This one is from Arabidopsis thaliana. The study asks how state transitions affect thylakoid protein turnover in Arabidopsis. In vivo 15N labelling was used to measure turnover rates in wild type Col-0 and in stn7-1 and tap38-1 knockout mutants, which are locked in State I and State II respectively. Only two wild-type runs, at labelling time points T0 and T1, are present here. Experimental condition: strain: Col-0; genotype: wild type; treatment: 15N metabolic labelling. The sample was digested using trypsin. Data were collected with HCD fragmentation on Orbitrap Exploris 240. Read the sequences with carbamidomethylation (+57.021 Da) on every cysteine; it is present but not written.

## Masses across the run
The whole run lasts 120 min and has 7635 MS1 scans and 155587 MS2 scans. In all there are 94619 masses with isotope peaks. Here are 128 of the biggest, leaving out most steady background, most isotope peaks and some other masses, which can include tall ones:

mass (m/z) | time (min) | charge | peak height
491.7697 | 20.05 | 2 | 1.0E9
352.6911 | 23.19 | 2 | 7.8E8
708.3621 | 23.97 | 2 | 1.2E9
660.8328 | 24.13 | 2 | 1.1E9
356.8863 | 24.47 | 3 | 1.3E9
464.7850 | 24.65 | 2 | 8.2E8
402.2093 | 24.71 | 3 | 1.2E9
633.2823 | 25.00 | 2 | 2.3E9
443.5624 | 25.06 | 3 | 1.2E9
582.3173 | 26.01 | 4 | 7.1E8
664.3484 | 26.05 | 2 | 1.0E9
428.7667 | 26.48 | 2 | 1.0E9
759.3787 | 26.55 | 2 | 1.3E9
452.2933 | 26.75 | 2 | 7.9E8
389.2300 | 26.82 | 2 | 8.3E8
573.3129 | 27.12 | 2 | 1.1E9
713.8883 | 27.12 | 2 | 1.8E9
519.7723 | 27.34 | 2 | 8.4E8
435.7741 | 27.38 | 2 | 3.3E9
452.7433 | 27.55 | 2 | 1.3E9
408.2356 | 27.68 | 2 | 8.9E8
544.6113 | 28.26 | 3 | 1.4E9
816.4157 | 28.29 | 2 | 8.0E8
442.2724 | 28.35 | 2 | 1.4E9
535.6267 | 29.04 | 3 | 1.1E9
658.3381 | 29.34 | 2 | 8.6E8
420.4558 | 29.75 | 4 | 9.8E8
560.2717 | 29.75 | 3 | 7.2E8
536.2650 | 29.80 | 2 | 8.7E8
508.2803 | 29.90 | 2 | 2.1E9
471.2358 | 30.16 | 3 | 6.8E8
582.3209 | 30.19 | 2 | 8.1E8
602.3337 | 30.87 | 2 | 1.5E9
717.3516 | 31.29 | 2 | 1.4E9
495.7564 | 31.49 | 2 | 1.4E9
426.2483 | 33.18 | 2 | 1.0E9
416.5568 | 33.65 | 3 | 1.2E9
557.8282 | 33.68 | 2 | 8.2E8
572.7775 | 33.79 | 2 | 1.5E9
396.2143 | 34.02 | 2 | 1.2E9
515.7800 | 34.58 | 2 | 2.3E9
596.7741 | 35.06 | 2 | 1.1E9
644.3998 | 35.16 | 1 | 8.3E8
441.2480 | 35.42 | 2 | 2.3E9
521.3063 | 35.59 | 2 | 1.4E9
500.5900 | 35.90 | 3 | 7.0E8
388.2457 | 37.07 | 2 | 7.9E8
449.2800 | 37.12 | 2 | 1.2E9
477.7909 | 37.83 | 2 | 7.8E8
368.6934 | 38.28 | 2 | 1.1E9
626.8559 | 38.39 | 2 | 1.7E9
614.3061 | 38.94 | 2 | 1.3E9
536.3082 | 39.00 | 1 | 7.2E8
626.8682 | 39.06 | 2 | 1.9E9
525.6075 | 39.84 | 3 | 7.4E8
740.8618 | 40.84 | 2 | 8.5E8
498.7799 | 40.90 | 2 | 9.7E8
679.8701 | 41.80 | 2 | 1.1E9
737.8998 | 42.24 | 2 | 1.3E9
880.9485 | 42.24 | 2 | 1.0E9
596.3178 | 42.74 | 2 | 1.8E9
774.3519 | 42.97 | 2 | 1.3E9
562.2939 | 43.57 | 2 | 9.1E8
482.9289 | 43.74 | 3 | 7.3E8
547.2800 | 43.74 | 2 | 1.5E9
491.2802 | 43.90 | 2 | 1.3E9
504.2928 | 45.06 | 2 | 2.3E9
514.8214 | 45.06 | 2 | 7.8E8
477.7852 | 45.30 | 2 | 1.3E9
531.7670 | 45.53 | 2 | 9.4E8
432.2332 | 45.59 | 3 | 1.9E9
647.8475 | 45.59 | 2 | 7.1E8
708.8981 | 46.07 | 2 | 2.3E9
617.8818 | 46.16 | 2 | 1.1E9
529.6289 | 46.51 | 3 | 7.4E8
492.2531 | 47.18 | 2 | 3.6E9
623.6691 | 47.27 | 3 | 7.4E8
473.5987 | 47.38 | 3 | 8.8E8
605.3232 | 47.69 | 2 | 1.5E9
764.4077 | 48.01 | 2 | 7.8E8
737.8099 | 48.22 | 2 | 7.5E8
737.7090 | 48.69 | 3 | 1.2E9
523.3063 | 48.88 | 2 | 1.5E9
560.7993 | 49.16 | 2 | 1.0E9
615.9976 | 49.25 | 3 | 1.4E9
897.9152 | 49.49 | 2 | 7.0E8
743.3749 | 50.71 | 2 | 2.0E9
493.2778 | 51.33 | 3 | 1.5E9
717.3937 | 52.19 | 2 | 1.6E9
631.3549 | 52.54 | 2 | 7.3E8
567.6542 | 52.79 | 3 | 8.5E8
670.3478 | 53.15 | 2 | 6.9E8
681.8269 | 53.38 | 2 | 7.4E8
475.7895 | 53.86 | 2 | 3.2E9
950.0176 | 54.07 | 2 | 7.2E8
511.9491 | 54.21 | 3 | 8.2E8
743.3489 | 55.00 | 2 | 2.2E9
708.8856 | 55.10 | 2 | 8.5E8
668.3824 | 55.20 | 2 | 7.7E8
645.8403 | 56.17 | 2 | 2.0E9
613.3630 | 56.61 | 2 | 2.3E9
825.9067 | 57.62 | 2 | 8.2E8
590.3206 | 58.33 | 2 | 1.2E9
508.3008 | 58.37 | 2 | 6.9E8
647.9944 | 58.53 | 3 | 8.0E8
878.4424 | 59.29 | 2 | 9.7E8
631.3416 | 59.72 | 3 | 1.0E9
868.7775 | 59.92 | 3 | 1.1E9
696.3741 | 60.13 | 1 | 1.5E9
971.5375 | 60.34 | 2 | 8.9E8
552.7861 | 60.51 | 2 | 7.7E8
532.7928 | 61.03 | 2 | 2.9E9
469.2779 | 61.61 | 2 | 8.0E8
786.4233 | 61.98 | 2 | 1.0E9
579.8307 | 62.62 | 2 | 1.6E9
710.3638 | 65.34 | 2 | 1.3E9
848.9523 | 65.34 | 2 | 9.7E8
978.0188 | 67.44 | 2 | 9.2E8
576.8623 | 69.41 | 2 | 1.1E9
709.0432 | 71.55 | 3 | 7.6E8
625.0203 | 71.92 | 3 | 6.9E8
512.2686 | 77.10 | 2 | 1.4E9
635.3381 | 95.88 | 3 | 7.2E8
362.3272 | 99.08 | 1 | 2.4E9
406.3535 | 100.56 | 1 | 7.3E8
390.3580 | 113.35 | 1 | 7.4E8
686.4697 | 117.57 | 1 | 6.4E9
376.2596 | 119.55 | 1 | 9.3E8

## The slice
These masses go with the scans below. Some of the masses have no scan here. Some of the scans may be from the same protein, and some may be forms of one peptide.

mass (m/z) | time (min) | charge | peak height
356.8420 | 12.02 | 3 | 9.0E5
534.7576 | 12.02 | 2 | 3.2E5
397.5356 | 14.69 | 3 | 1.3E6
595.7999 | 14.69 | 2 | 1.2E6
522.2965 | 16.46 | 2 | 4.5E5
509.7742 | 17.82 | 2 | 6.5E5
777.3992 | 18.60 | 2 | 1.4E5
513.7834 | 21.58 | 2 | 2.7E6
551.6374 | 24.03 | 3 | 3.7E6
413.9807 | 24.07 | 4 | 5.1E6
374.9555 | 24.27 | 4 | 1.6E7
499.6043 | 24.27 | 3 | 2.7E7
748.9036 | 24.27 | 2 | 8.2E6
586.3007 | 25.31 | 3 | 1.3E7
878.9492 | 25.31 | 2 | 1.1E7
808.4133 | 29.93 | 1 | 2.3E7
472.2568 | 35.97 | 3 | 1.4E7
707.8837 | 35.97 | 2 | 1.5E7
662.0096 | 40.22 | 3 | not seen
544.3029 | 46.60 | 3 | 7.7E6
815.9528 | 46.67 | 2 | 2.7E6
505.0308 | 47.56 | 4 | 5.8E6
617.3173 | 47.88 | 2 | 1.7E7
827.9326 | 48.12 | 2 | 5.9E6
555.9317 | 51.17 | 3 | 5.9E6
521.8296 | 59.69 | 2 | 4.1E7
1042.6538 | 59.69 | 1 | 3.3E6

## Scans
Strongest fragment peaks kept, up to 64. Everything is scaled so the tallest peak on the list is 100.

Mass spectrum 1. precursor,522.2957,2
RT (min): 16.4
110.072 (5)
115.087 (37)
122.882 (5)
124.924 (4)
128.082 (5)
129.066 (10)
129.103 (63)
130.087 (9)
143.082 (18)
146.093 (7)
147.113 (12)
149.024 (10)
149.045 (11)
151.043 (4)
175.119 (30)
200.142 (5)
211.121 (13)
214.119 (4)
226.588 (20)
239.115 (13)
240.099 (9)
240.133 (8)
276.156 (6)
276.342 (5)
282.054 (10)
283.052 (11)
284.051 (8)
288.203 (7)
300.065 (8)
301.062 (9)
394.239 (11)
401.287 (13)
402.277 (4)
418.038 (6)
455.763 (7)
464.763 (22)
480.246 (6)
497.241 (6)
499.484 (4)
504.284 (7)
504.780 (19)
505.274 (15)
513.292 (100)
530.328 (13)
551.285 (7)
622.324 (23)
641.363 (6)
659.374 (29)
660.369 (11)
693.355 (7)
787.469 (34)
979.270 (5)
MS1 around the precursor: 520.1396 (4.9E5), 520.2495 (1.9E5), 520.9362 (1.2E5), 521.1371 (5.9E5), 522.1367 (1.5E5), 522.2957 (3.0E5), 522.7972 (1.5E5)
Annotation: y1 (175.119); b2-H2O (239.115); b2-NH3 (240.099); y2 (288.203); y6^2 (394.239); y3 (401.287); b4-NH3 (497.241); precursor-H2O^2 (513.292); y4 (530.328); y5-H2O (641.363); y5 (659.374); y6 (787.469)
Potential peptides: {"QQKEELIR": "secure"}
From: MAR-binding filament-like protein 1 (MFP1, Q9LW85)

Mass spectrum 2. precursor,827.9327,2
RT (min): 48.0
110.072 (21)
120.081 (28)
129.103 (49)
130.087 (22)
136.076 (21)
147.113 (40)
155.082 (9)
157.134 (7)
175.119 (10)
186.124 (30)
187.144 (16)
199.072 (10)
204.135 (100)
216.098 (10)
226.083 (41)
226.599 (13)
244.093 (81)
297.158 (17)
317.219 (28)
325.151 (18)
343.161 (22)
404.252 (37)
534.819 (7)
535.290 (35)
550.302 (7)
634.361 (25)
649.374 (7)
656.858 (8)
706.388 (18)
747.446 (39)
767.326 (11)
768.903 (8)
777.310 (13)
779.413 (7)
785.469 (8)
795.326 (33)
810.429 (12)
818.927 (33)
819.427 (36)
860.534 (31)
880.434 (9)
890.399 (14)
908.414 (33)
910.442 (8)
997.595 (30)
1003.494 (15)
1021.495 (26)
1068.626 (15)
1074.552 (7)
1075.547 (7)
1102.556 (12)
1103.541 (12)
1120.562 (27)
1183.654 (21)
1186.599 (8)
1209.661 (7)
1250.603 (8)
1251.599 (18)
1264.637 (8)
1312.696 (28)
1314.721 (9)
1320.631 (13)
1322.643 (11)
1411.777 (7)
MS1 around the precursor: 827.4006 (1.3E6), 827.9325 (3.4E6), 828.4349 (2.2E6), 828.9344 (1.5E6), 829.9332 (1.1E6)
Annotation: imm H (110.072); y1-H2O (129.103); y1-NH3 (130.087); y1 (147.113); y2-H2O (186.124); y2 (204.135); a2 (216.098); b2-H2O (226.083); b2 (244.093); y3 (317.219); b3-H2O (325.151); b3 (343.161); y4 (404.252); y10^2 (534.819); y5 (535.290); y6 (634.361); y12^2 (656.858); y13^2 (706.388); y7 (747.446); b7-H2O (777.310); b7 (795.326); precursor-H2O^2 (818.927); precursor-NH3^2 (819.427); y8 (860.534); b8-H2O (890.399); b8 (908.414); y9 (997.595); b9-H2O (1003.494); b9 (1021.495); y10 (1068.626); b10-H2O (1102.556); b10-NH3 (1103.541); b10 (1120.562); y11 (1183.654); b11 (1251.599); y12 (1312.696); b12-H2O (1320.631); y13 (1411.777)
Potential peptides: {"ENVEDAHILVMSLGK": "secure"}
From: MAR-binding filament-like protein 1 (MFP1, Q9LW85)

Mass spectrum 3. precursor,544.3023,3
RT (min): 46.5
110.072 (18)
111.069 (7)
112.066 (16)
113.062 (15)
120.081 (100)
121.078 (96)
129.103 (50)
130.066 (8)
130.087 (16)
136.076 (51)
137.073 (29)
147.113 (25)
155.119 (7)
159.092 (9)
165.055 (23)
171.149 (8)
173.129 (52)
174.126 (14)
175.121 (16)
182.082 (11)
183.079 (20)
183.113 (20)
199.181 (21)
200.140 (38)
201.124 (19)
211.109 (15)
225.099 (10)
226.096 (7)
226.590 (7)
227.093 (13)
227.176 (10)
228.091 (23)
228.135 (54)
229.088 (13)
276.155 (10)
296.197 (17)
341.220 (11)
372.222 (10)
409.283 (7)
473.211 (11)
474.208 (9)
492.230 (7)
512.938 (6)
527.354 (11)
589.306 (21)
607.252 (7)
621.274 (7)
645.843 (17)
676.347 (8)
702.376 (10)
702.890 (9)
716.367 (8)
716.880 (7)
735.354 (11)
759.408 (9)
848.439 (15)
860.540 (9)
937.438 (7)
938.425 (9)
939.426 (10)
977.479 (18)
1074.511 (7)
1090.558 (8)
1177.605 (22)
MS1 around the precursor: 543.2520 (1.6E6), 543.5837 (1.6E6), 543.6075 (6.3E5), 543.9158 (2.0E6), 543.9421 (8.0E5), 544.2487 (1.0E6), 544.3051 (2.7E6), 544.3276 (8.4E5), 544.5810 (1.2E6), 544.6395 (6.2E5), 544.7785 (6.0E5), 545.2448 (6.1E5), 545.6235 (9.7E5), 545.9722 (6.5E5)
Annotation: y1-H2O (129.103); y2-NH3^2 (130.066); y1-NH3 (130.087); y1 (147.113); a2 (200.140); b2-NH3 (211.109); b2 (228.135); y2 (276.155); b3 (341.220); y4 (492.230); y10^2 (589.306); y5 (607.252); y11^2 (645.843); y6 (735.354); y13^2 (759.408); y7 (848.439); y8 (977.479); y9 (1090.558); y10 (1177.605)
Potential peptides: {"INLLSLELKDSEEK": "secure"}
From: MAR-binding filament-like protein 1 (MFP1, Q9LW85)

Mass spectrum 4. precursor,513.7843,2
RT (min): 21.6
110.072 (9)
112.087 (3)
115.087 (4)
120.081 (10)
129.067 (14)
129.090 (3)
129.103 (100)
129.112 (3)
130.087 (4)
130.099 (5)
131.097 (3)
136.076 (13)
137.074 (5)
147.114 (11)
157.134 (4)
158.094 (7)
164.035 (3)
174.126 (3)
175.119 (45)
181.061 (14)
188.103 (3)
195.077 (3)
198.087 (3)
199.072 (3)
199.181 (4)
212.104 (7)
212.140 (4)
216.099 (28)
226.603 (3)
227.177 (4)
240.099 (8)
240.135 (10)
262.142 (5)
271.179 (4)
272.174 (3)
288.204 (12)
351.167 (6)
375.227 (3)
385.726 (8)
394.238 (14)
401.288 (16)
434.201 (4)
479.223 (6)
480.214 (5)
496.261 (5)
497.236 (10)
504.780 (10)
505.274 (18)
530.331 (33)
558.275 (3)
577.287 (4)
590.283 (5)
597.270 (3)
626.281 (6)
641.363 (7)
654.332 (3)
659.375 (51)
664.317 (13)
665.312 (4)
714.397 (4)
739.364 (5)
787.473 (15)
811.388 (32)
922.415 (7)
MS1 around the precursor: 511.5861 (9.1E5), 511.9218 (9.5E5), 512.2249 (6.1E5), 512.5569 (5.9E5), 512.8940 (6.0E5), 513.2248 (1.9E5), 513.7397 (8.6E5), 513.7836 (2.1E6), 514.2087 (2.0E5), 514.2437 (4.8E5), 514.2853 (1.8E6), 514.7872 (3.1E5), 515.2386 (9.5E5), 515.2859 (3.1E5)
Relative to scan 1, the neutral mass is about 17.02 Da lighter. The peaks in common include scan 1's y1, y2, y3, y4, y5, y6 and y6^2.
Annotation: imm R-NH3 (112.087); y1-NH3 (158.094); y1 (175.119); LI-CO internal (199.181); a2 (212.104); LI internal (227.177); b2 (240.099); y2-NH3 (271.179); y2 (288.204); b3-NH3 (351.167); y6-NH3^2 (385.726); y6^2 (394.238); y3 (401.288); b4-H2O (479.223); b4-NH3 (480.214); b4 (497.236); precursor-H2O^2 (504.780); precursor-NH3^2 (505.274); y4 (530.331); b5 (626.281); y5-H2O (641.363); y5 (659.375); b6 (739.364); y6 (787.473)
Potential peptides: {"[Gln->pyro-Glu]-QQKEELIR": "secure"}
From: MAR-binding filament-like protein 1 (MFP1, Q9LW85)

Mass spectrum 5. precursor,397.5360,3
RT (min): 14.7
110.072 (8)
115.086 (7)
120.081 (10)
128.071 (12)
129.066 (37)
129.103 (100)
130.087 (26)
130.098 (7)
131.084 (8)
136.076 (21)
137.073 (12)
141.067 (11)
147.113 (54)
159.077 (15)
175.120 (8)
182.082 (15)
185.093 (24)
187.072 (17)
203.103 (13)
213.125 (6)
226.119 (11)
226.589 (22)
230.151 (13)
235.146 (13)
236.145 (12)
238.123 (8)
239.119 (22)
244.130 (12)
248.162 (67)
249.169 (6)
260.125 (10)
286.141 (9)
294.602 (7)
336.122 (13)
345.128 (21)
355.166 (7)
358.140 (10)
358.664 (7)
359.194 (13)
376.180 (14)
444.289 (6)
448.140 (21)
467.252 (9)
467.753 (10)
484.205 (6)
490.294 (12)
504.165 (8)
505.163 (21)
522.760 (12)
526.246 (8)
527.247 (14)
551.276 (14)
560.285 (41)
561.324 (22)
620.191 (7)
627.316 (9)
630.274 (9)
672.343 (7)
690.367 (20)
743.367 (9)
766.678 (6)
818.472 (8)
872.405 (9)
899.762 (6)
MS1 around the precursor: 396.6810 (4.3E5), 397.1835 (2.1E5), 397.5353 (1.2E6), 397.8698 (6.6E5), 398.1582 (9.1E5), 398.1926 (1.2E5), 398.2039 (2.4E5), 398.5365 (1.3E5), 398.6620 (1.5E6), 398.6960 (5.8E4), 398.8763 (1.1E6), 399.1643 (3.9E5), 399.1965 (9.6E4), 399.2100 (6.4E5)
Annotation: b2 (129.066); y1-H2O (129.103); y1-NH3 (130.087); y1 (147.113); y2-H2O (230.151); y2 (248.162); y3-H2O (359.194); y8^2 (467.252); y8^2 M+1 (467.753); b5-NH3 (484.205); y4 (490.294); y9-H2O^2 (522.760); y10-H2O^2 (551.276); y10^2 (560.285); y5 (561.324); b6 (630.274); y6-H2O (672.343); y6 (690.367); y7 (818.472)
Potential peptides: {"AGEDKEALETK": "secure"}
From: MAR-binding filament-like protein 1 (MFP1, Q9LW85)

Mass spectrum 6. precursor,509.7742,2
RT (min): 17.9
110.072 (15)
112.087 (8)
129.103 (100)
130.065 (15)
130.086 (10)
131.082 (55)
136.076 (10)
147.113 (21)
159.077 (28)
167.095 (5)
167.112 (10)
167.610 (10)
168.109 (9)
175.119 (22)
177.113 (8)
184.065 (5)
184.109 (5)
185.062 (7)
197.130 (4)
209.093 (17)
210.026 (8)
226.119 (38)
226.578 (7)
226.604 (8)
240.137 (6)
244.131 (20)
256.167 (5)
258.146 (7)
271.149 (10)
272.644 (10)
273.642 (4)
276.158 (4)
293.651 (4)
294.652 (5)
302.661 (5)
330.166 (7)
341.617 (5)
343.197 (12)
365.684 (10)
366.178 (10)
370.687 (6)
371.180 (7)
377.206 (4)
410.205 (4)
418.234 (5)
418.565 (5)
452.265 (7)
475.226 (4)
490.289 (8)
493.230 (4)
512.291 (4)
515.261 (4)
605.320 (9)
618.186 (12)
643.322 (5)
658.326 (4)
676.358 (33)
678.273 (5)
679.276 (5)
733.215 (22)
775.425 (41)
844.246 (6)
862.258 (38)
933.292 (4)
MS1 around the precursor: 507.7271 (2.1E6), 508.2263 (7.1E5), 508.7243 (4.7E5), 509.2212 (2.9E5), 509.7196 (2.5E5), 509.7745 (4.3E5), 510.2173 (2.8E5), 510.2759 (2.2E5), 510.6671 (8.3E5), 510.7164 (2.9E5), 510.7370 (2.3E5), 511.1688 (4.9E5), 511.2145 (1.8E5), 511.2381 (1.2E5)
Annotation: y1-H2O (129.103); y1-NH3 (130.086); y1 (147.113); b2-H2O (226.119); b2 (244.131); y2-H2O (258.146); y2 (276.158); y5-NH3^2 (294.652); y6-NH3^2 (330.166); b3 (343.197); y3 (377.206); y8^2 (452.265); y4 (490.289); y5 (605.320); y6 (676.358); y7 (775.425)
Potential peptides: {"DKVADLTEK": "secure"}
From: MAR-binding filament-like protein 1 (MFP1, Q9LW85)

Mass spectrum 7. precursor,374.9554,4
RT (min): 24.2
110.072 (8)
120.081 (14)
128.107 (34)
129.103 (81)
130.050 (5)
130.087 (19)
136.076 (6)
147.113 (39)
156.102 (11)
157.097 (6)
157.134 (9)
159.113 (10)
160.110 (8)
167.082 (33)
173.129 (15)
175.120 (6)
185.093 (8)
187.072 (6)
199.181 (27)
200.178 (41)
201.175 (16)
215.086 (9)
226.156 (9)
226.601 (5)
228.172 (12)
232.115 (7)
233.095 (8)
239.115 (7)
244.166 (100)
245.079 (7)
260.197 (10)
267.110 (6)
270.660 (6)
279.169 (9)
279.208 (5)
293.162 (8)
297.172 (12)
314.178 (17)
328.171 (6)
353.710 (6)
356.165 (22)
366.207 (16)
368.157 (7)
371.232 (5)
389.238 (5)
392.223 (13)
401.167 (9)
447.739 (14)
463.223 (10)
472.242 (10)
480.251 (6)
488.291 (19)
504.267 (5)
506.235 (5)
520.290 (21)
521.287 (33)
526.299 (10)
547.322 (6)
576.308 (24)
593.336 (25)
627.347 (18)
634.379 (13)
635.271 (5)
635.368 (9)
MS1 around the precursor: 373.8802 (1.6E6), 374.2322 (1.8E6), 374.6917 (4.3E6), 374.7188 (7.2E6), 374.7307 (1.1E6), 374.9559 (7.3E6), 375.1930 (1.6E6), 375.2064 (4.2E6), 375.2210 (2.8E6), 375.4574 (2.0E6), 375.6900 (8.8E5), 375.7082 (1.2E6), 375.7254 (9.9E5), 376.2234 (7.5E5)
Annotation: imm H (110.072); y1-H2O (129.103); y1-NH3 (130.087); y1 (147.113); a2 (200.178); b2 (228.172); y2 (260.197); y5^2 (314.178); THE internal (368.157); y3-H2O (371.232); y3 (389.238); y7^2 (392.223); y8-H2O^2 (447.739); b4 (472.242); y4 (526.299); y5 (627.347)
Potential peptides: {"VKDELEGVTHELK": "secure"}
From: MAR-binding filament-like protein 1 (MFP1, Q9LW85)

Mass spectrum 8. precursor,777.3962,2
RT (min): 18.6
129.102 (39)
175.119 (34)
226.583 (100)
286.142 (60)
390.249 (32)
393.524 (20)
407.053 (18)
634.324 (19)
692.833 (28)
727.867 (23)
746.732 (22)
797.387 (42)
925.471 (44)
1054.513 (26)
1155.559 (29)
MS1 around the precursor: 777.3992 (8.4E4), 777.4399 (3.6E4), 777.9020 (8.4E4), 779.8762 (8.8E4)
Annotation: y1 (175.119); b3 (286.142); y3 (390.249); y5 (634.324); y12^2 (727.867); y6 (797.387); y7 (925.471); y8 (1054.513); y9 (1155.559)
Potential peptides: {"VADLTEKYEDSKR": "secure"}
From: MAR-binding filament-like protein 1 (MFP1, Q9LW85)

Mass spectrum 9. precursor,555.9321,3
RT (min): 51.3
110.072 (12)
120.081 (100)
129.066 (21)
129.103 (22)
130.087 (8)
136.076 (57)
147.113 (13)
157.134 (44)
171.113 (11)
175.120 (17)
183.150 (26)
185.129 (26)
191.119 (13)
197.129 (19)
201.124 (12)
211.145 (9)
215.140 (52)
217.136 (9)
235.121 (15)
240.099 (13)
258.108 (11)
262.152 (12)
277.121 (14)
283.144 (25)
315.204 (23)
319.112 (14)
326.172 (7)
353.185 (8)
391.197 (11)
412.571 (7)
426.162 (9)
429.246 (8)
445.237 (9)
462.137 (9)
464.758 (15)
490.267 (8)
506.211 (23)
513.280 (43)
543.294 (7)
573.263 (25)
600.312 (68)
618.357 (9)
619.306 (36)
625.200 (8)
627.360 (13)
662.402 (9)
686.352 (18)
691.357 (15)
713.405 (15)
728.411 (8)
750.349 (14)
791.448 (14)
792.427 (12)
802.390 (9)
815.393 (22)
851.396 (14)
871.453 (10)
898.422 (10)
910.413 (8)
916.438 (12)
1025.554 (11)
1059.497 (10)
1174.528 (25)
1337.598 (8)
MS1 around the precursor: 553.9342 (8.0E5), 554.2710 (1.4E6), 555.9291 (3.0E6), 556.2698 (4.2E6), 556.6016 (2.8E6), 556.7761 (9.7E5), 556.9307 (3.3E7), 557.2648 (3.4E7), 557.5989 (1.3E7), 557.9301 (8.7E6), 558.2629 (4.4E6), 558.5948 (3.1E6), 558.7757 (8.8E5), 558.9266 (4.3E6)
Annotation: y1 (175.120); y2 (262.152); y3 (391.197); b5 (573.263); y5 (619.306); b6 (686.352); y6 (750.349); b7 (815.393); y7 (851.396); b8-H2O (898.422); b8 (916.438)
Potential peptides: {"DRVSDLETMLDESR": "secure"}
From: MAR-binding filament-like protein 1 (MFP1, Q9LW85)

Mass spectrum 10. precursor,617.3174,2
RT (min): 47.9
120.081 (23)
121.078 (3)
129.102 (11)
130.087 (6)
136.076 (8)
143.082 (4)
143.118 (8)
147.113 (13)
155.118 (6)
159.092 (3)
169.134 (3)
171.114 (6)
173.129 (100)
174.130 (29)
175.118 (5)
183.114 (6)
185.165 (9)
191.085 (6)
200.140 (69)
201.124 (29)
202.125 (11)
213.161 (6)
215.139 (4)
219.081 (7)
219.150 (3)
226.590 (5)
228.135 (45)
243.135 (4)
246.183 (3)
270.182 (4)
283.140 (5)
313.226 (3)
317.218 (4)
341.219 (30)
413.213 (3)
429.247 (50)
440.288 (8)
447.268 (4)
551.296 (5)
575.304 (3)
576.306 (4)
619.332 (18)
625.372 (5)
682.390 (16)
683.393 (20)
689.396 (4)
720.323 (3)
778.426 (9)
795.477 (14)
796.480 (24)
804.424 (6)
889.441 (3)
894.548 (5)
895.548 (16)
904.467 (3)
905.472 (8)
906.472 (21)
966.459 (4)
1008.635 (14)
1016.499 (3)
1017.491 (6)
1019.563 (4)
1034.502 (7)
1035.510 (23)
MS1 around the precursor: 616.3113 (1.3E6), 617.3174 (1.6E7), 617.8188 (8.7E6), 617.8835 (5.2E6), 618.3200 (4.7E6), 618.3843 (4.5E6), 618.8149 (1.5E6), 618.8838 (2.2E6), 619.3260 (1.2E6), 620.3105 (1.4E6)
Annotation: y1-H2O (129.102); y1-NH3 (130.087); y1 (147.113); a2 (173.129); b2-H2O (183.114); b2 (201.124); y2 (246.183); y3 (317.218); y5 (575.304); y8 (904.467)
Potential peptides: {"SLETDLEEAVK": "secure"}
From: MAR-binding filament-like protein 1 (MFP1, Q9LW85)
Apparently also in the isolation window: NILVIGPVPGQK, charge 2, m/z 617.88; its peaks: b2 (228.135); b3 (341.219); y4 (429.247); b4 (440.288); y6 (625.372); y7 (682.390); y8 (795.477); y9 (894.548)

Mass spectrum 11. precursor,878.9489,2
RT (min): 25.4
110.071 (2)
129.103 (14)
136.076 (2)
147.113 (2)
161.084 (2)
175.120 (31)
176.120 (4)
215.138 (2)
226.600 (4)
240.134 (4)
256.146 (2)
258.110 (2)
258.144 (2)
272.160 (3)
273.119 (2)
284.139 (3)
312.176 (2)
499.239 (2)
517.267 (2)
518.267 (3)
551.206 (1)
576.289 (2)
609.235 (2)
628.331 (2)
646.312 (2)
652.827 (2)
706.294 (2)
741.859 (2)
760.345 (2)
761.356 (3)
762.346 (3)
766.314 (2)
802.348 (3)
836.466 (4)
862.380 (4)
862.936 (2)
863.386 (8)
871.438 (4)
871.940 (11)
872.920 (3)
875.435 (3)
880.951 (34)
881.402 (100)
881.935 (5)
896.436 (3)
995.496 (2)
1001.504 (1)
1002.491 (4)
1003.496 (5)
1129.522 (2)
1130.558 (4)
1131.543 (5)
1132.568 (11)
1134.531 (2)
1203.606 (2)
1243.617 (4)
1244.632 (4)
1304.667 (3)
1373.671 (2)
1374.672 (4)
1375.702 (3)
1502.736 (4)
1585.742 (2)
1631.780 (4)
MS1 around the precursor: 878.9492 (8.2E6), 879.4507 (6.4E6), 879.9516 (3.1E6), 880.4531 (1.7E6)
Annotation: y1 (175.120); b2-H2O (240.134); b2 (258.144); y2-NH3 (273.119); y4 (517.267); b5 (628.331); y5 (646.312); y12-NH3^2 (741.859); y6 (760.345); y8 (1001.504)
Potential peptides: {"KEQEIQQLNENLDR": "probable"}
From: MAR-binding filament-like protein 1 (MFP1, Q9LW85)

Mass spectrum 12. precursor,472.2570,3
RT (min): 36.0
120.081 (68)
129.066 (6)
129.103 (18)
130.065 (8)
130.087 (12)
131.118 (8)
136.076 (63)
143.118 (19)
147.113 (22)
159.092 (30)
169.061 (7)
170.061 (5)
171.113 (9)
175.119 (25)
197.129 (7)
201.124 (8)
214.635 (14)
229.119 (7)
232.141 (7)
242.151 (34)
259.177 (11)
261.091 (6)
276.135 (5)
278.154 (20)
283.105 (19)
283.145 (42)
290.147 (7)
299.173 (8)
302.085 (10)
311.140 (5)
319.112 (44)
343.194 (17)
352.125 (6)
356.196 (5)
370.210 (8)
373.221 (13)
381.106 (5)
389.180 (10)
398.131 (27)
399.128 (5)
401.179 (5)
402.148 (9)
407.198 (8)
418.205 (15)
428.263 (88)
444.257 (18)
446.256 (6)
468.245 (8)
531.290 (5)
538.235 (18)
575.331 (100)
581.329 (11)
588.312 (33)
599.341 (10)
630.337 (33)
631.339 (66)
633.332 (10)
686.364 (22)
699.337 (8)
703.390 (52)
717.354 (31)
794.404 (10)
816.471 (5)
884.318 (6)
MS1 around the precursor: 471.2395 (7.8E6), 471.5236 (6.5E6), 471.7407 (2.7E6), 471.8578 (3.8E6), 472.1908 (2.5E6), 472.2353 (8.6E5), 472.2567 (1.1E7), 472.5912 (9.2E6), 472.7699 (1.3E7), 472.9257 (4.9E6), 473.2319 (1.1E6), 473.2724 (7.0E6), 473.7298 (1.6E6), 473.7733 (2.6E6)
Annotation: y1 (175.119); y2 (290.147); y3-NH3 (401.179); y3 (418.205); b4-H2O (468.245); y4 (531.290); b5-H2O (581.329); y5 (588.312); b5 (599.341); y6-H2O (699.337); y6 (717.354)
Potential peptides: {"EKLDLVEGLQDR": "probable"}
From: MAR-binding filament-like protein 1 (MFP1, Q9LW85)

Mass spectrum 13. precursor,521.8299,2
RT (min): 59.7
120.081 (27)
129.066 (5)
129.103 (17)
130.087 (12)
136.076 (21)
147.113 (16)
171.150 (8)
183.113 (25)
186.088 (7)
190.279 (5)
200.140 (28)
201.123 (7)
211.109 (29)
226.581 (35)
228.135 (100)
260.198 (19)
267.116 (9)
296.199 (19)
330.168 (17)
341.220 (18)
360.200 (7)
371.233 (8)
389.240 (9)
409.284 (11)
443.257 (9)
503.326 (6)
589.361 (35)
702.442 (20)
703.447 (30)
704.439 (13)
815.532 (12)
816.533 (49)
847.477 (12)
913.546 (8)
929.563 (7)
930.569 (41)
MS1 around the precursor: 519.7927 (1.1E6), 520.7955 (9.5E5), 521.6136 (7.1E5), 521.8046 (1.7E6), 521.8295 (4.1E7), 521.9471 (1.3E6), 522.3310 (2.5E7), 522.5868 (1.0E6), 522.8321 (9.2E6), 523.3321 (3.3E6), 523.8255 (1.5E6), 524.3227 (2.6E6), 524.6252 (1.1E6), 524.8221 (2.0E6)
Against scan 3, this peptide measures about 588.24 Da lighter. The peaks in common include scan 3's b2, b3 and y1. Shifted by that mass: scan 3's y7 to 260.198 (y2 here), y8 to 389.240 (y3 here), y10 to 589.361 (y5 here).
Annotation: y1-H2O (129.103); y1-NH3 (130.087); y1 (147.113); LS-H2O internal (183.113); a2 (200.140); LS internal (201.123); b2-NH3 (211.109); b2 (228.135); y2 (260.198); SLE internal (330.168); b3 (341.220); y3-H2O (371.233); y3 (389.240); y5 (589.361); y6 (702.442); y7 (815.532); y8 (929.563)
Potential peptides: {"INLLSLELK": "secure"}
From: MAR-binding filament-like protein 1 (MFP1, Q9LW85)

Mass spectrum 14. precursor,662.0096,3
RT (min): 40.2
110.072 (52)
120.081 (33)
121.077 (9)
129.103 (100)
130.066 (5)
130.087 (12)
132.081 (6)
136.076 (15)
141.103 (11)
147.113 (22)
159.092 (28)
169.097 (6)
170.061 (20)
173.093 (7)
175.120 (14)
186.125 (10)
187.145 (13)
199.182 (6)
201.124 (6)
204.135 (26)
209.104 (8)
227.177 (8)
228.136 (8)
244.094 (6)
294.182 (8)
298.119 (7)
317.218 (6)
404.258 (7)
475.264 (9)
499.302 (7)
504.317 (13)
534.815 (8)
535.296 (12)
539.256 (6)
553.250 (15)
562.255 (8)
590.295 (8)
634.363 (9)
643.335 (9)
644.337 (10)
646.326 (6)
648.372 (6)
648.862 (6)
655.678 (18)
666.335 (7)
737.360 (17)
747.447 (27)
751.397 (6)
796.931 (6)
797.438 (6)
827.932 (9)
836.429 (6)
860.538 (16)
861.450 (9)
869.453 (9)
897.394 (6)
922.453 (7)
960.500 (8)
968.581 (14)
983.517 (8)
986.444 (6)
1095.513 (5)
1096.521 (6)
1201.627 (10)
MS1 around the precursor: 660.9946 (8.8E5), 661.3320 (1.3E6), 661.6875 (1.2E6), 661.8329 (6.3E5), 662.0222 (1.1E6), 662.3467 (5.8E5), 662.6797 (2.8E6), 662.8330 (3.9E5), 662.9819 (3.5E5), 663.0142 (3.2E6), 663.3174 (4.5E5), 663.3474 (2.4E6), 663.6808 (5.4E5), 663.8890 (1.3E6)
Annotation: imm H (110.072); y1-H2O (129.103); y1-NH3 (130.087); y1 (147.113); a2 (173.093); y2-H2O (186.125); y2 (204.135); y3 (317.218); y4 (404.258); y9^2 (499.302); y10^2 (534.815); y5 (535.296); b10-H2O^2 (553.250); b10^2 (562.255); y6 (634.363); precursor-H2O^3 (655.678); b12-H2O^2 (666.335); y7 (747.447); y15^2 (827.932); y8 (860.538); b8-H2O (897.394); b9 (986.444)
Potential peptides: {"EAKENVEDAHILVMSLGK with an M+1 precursor": "secure"}
From: MAR-binding filament-like protein 1 (MFP1, Q9LW85)

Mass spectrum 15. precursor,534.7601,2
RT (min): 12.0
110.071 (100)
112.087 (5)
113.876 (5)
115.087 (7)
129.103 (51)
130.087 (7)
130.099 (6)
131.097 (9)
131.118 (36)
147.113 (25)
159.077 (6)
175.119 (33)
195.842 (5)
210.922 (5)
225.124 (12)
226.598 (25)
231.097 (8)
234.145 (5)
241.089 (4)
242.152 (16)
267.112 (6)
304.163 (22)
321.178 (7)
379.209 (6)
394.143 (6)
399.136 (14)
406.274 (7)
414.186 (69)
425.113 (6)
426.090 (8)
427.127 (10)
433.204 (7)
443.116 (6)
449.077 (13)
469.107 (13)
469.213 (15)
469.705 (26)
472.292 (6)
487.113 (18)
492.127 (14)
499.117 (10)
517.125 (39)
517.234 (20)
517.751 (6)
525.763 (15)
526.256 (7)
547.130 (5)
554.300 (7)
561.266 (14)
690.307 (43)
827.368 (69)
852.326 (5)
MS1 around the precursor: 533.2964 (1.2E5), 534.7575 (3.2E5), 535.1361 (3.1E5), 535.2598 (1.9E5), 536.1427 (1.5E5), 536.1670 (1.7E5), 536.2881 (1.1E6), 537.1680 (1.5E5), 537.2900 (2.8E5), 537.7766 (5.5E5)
Annotation: imm H (110.071); imm R-NH3 (112.087); y1 (175.119); b2-NH3 (225.124); b2 (242.152); HE internal (267.112); y2 (304.163); b3 (379.209); y6^2 (414.186); y3 (433.204); y7-H2O^2 (469.213); y7-NH3^2 (469.705); y4 (561.266); y5 (690.307); y6 (827.368)
Potential peptides: {"LQHEQEER": "secure"}
From: MAR-binding filament-like protein 1 (MFP1, Q9LW85)

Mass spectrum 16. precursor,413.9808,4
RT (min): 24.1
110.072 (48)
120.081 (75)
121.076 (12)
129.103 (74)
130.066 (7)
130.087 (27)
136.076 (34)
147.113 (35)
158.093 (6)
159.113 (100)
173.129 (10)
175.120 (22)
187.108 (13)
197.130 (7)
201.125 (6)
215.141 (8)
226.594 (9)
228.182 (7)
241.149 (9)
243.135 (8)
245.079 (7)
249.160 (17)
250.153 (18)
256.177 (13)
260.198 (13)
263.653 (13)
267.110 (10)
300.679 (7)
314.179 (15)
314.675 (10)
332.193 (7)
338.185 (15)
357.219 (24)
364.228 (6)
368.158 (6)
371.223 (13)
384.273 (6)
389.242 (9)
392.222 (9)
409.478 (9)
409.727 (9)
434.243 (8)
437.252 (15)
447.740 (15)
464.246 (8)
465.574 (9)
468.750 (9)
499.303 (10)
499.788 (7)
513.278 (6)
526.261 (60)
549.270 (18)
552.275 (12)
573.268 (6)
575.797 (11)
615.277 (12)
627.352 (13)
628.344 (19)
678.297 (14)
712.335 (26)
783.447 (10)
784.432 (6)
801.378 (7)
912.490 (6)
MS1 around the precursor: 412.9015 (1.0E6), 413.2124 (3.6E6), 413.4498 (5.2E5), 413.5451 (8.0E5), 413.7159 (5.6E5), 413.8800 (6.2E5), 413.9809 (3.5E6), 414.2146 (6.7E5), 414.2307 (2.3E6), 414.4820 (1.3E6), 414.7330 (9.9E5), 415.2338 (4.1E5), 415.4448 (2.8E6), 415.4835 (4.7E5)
Compared with scan 7, this peptide measures about 156.10 Da heavier. Recurring here: scan 7's y1, y2, y3, y5, y5^2 and y7^2. Moved by the same mass: scan 7's b2 to 384.273 (b3 here), b4 to 628.344 (b5 here).
Annotation: imm H (110.072); b2-NH3^2 (120.081); y1-H2O (129.103); y1-NH3 (130.087); y1 (147.113); VT-CO internal (173.129); VT internal (201.125); EL-CO internal (215.141); a2 (228.182); b4-H2O^2 (241.149); EL internal (243.135); DE internal (245.079); b4^2 (250.153); b2 (256.177); y2 (260.198); y4^2 (263.653); HE internal (267.110); y5^2 (314.179); b5^2 (314.675); VTH internal (338.185); THE internal (368.158); b6^2 (371.223); b3 (384.273); y3 (389.242); y7^2 (392.222); precursor-H2O^4 (409.478); precursor-NH3^4 (409.727); y8-H2O^2 (447.740); b8^2 (464.246); b4 (499.303); y9^2 (513.278); y5 (627.352); b5 (628.344); y7 (783.447); y8 (912.490)
Potential peptides: {"RVKDELEGVTHELK": "secure"}
From: MAR-binding filament-like protein 1 (MFP1, Q9LW85)

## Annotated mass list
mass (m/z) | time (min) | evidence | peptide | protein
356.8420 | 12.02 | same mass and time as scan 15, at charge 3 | LQHEQEER | MFP1
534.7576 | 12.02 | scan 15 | LQHEQEER | MFP1
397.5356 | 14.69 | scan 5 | AGEDKEALETK | MFP1
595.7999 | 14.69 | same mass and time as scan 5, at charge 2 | AGEDKEALETK | MFP1
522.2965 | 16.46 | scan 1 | QQKEELIR | MFP1
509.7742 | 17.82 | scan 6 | DKVADLTEK | MFP1
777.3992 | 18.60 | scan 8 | VADLTEKYEDSKR | MFP1
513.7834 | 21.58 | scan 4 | [Gln->pyro-Glu]-QQKEELIR | MFP1
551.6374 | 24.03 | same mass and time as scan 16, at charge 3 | RVKDELEGVTHELK | MFP1
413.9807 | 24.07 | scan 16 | RVKDELEGVTHELK | MFP1
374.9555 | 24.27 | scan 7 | VKDELEGVTHELK | MFP1
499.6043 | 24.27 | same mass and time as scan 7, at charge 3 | VKDELEGVTHELK | MFP1
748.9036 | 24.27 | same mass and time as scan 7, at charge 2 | VKDELEGVTHELK | MFP1
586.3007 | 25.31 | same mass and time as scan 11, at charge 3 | KEQEIQQLNENLDR | MFP1
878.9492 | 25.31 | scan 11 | KEQEIQQLNENLDR | MFP1
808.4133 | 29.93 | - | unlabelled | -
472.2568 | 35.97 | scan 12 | EKLDLVEGLQDR | MFP1
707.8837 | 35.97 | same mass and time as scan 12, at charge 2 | EKLDLVEGLQDR | MFP1
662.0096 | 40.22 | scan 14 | EAKENVEDAHILVMSLGK with an M+1 precursor | MFP1
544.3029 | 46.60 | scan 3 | INLLSLELKDSEEK | MFP1
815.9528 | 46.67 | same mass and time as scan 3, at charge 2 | INLLSLELKDSEEK | MFP1
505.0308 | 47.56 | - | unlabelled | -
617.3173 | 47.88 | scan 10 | SLETDLEEAVK | MFP1
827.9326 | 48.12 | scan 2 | ENVEDAHILVMSLGK | MFP1
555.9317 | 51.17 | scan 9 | DRVSDLETMLDESR | MFP1
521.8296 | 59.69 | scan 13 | INLLSLELK | MFP1
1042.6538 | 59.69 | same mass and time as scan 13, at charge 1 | INLLSLELK | MFP1

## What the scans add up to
- Scans 1, 2, 3, 4, 5, 6, 7, 8, 9, 10, 11, 12, 13, 14, 15 and 16: 15 peptides of MAR-binding filament-like protein 1 (MFP1, Q9LW85). These scans cover residues 183-190, 246-256, 259-284, 322-329, 390-403, 413-427, 455-468, 519-532, 589-599 and 645-662 of its 726 residues.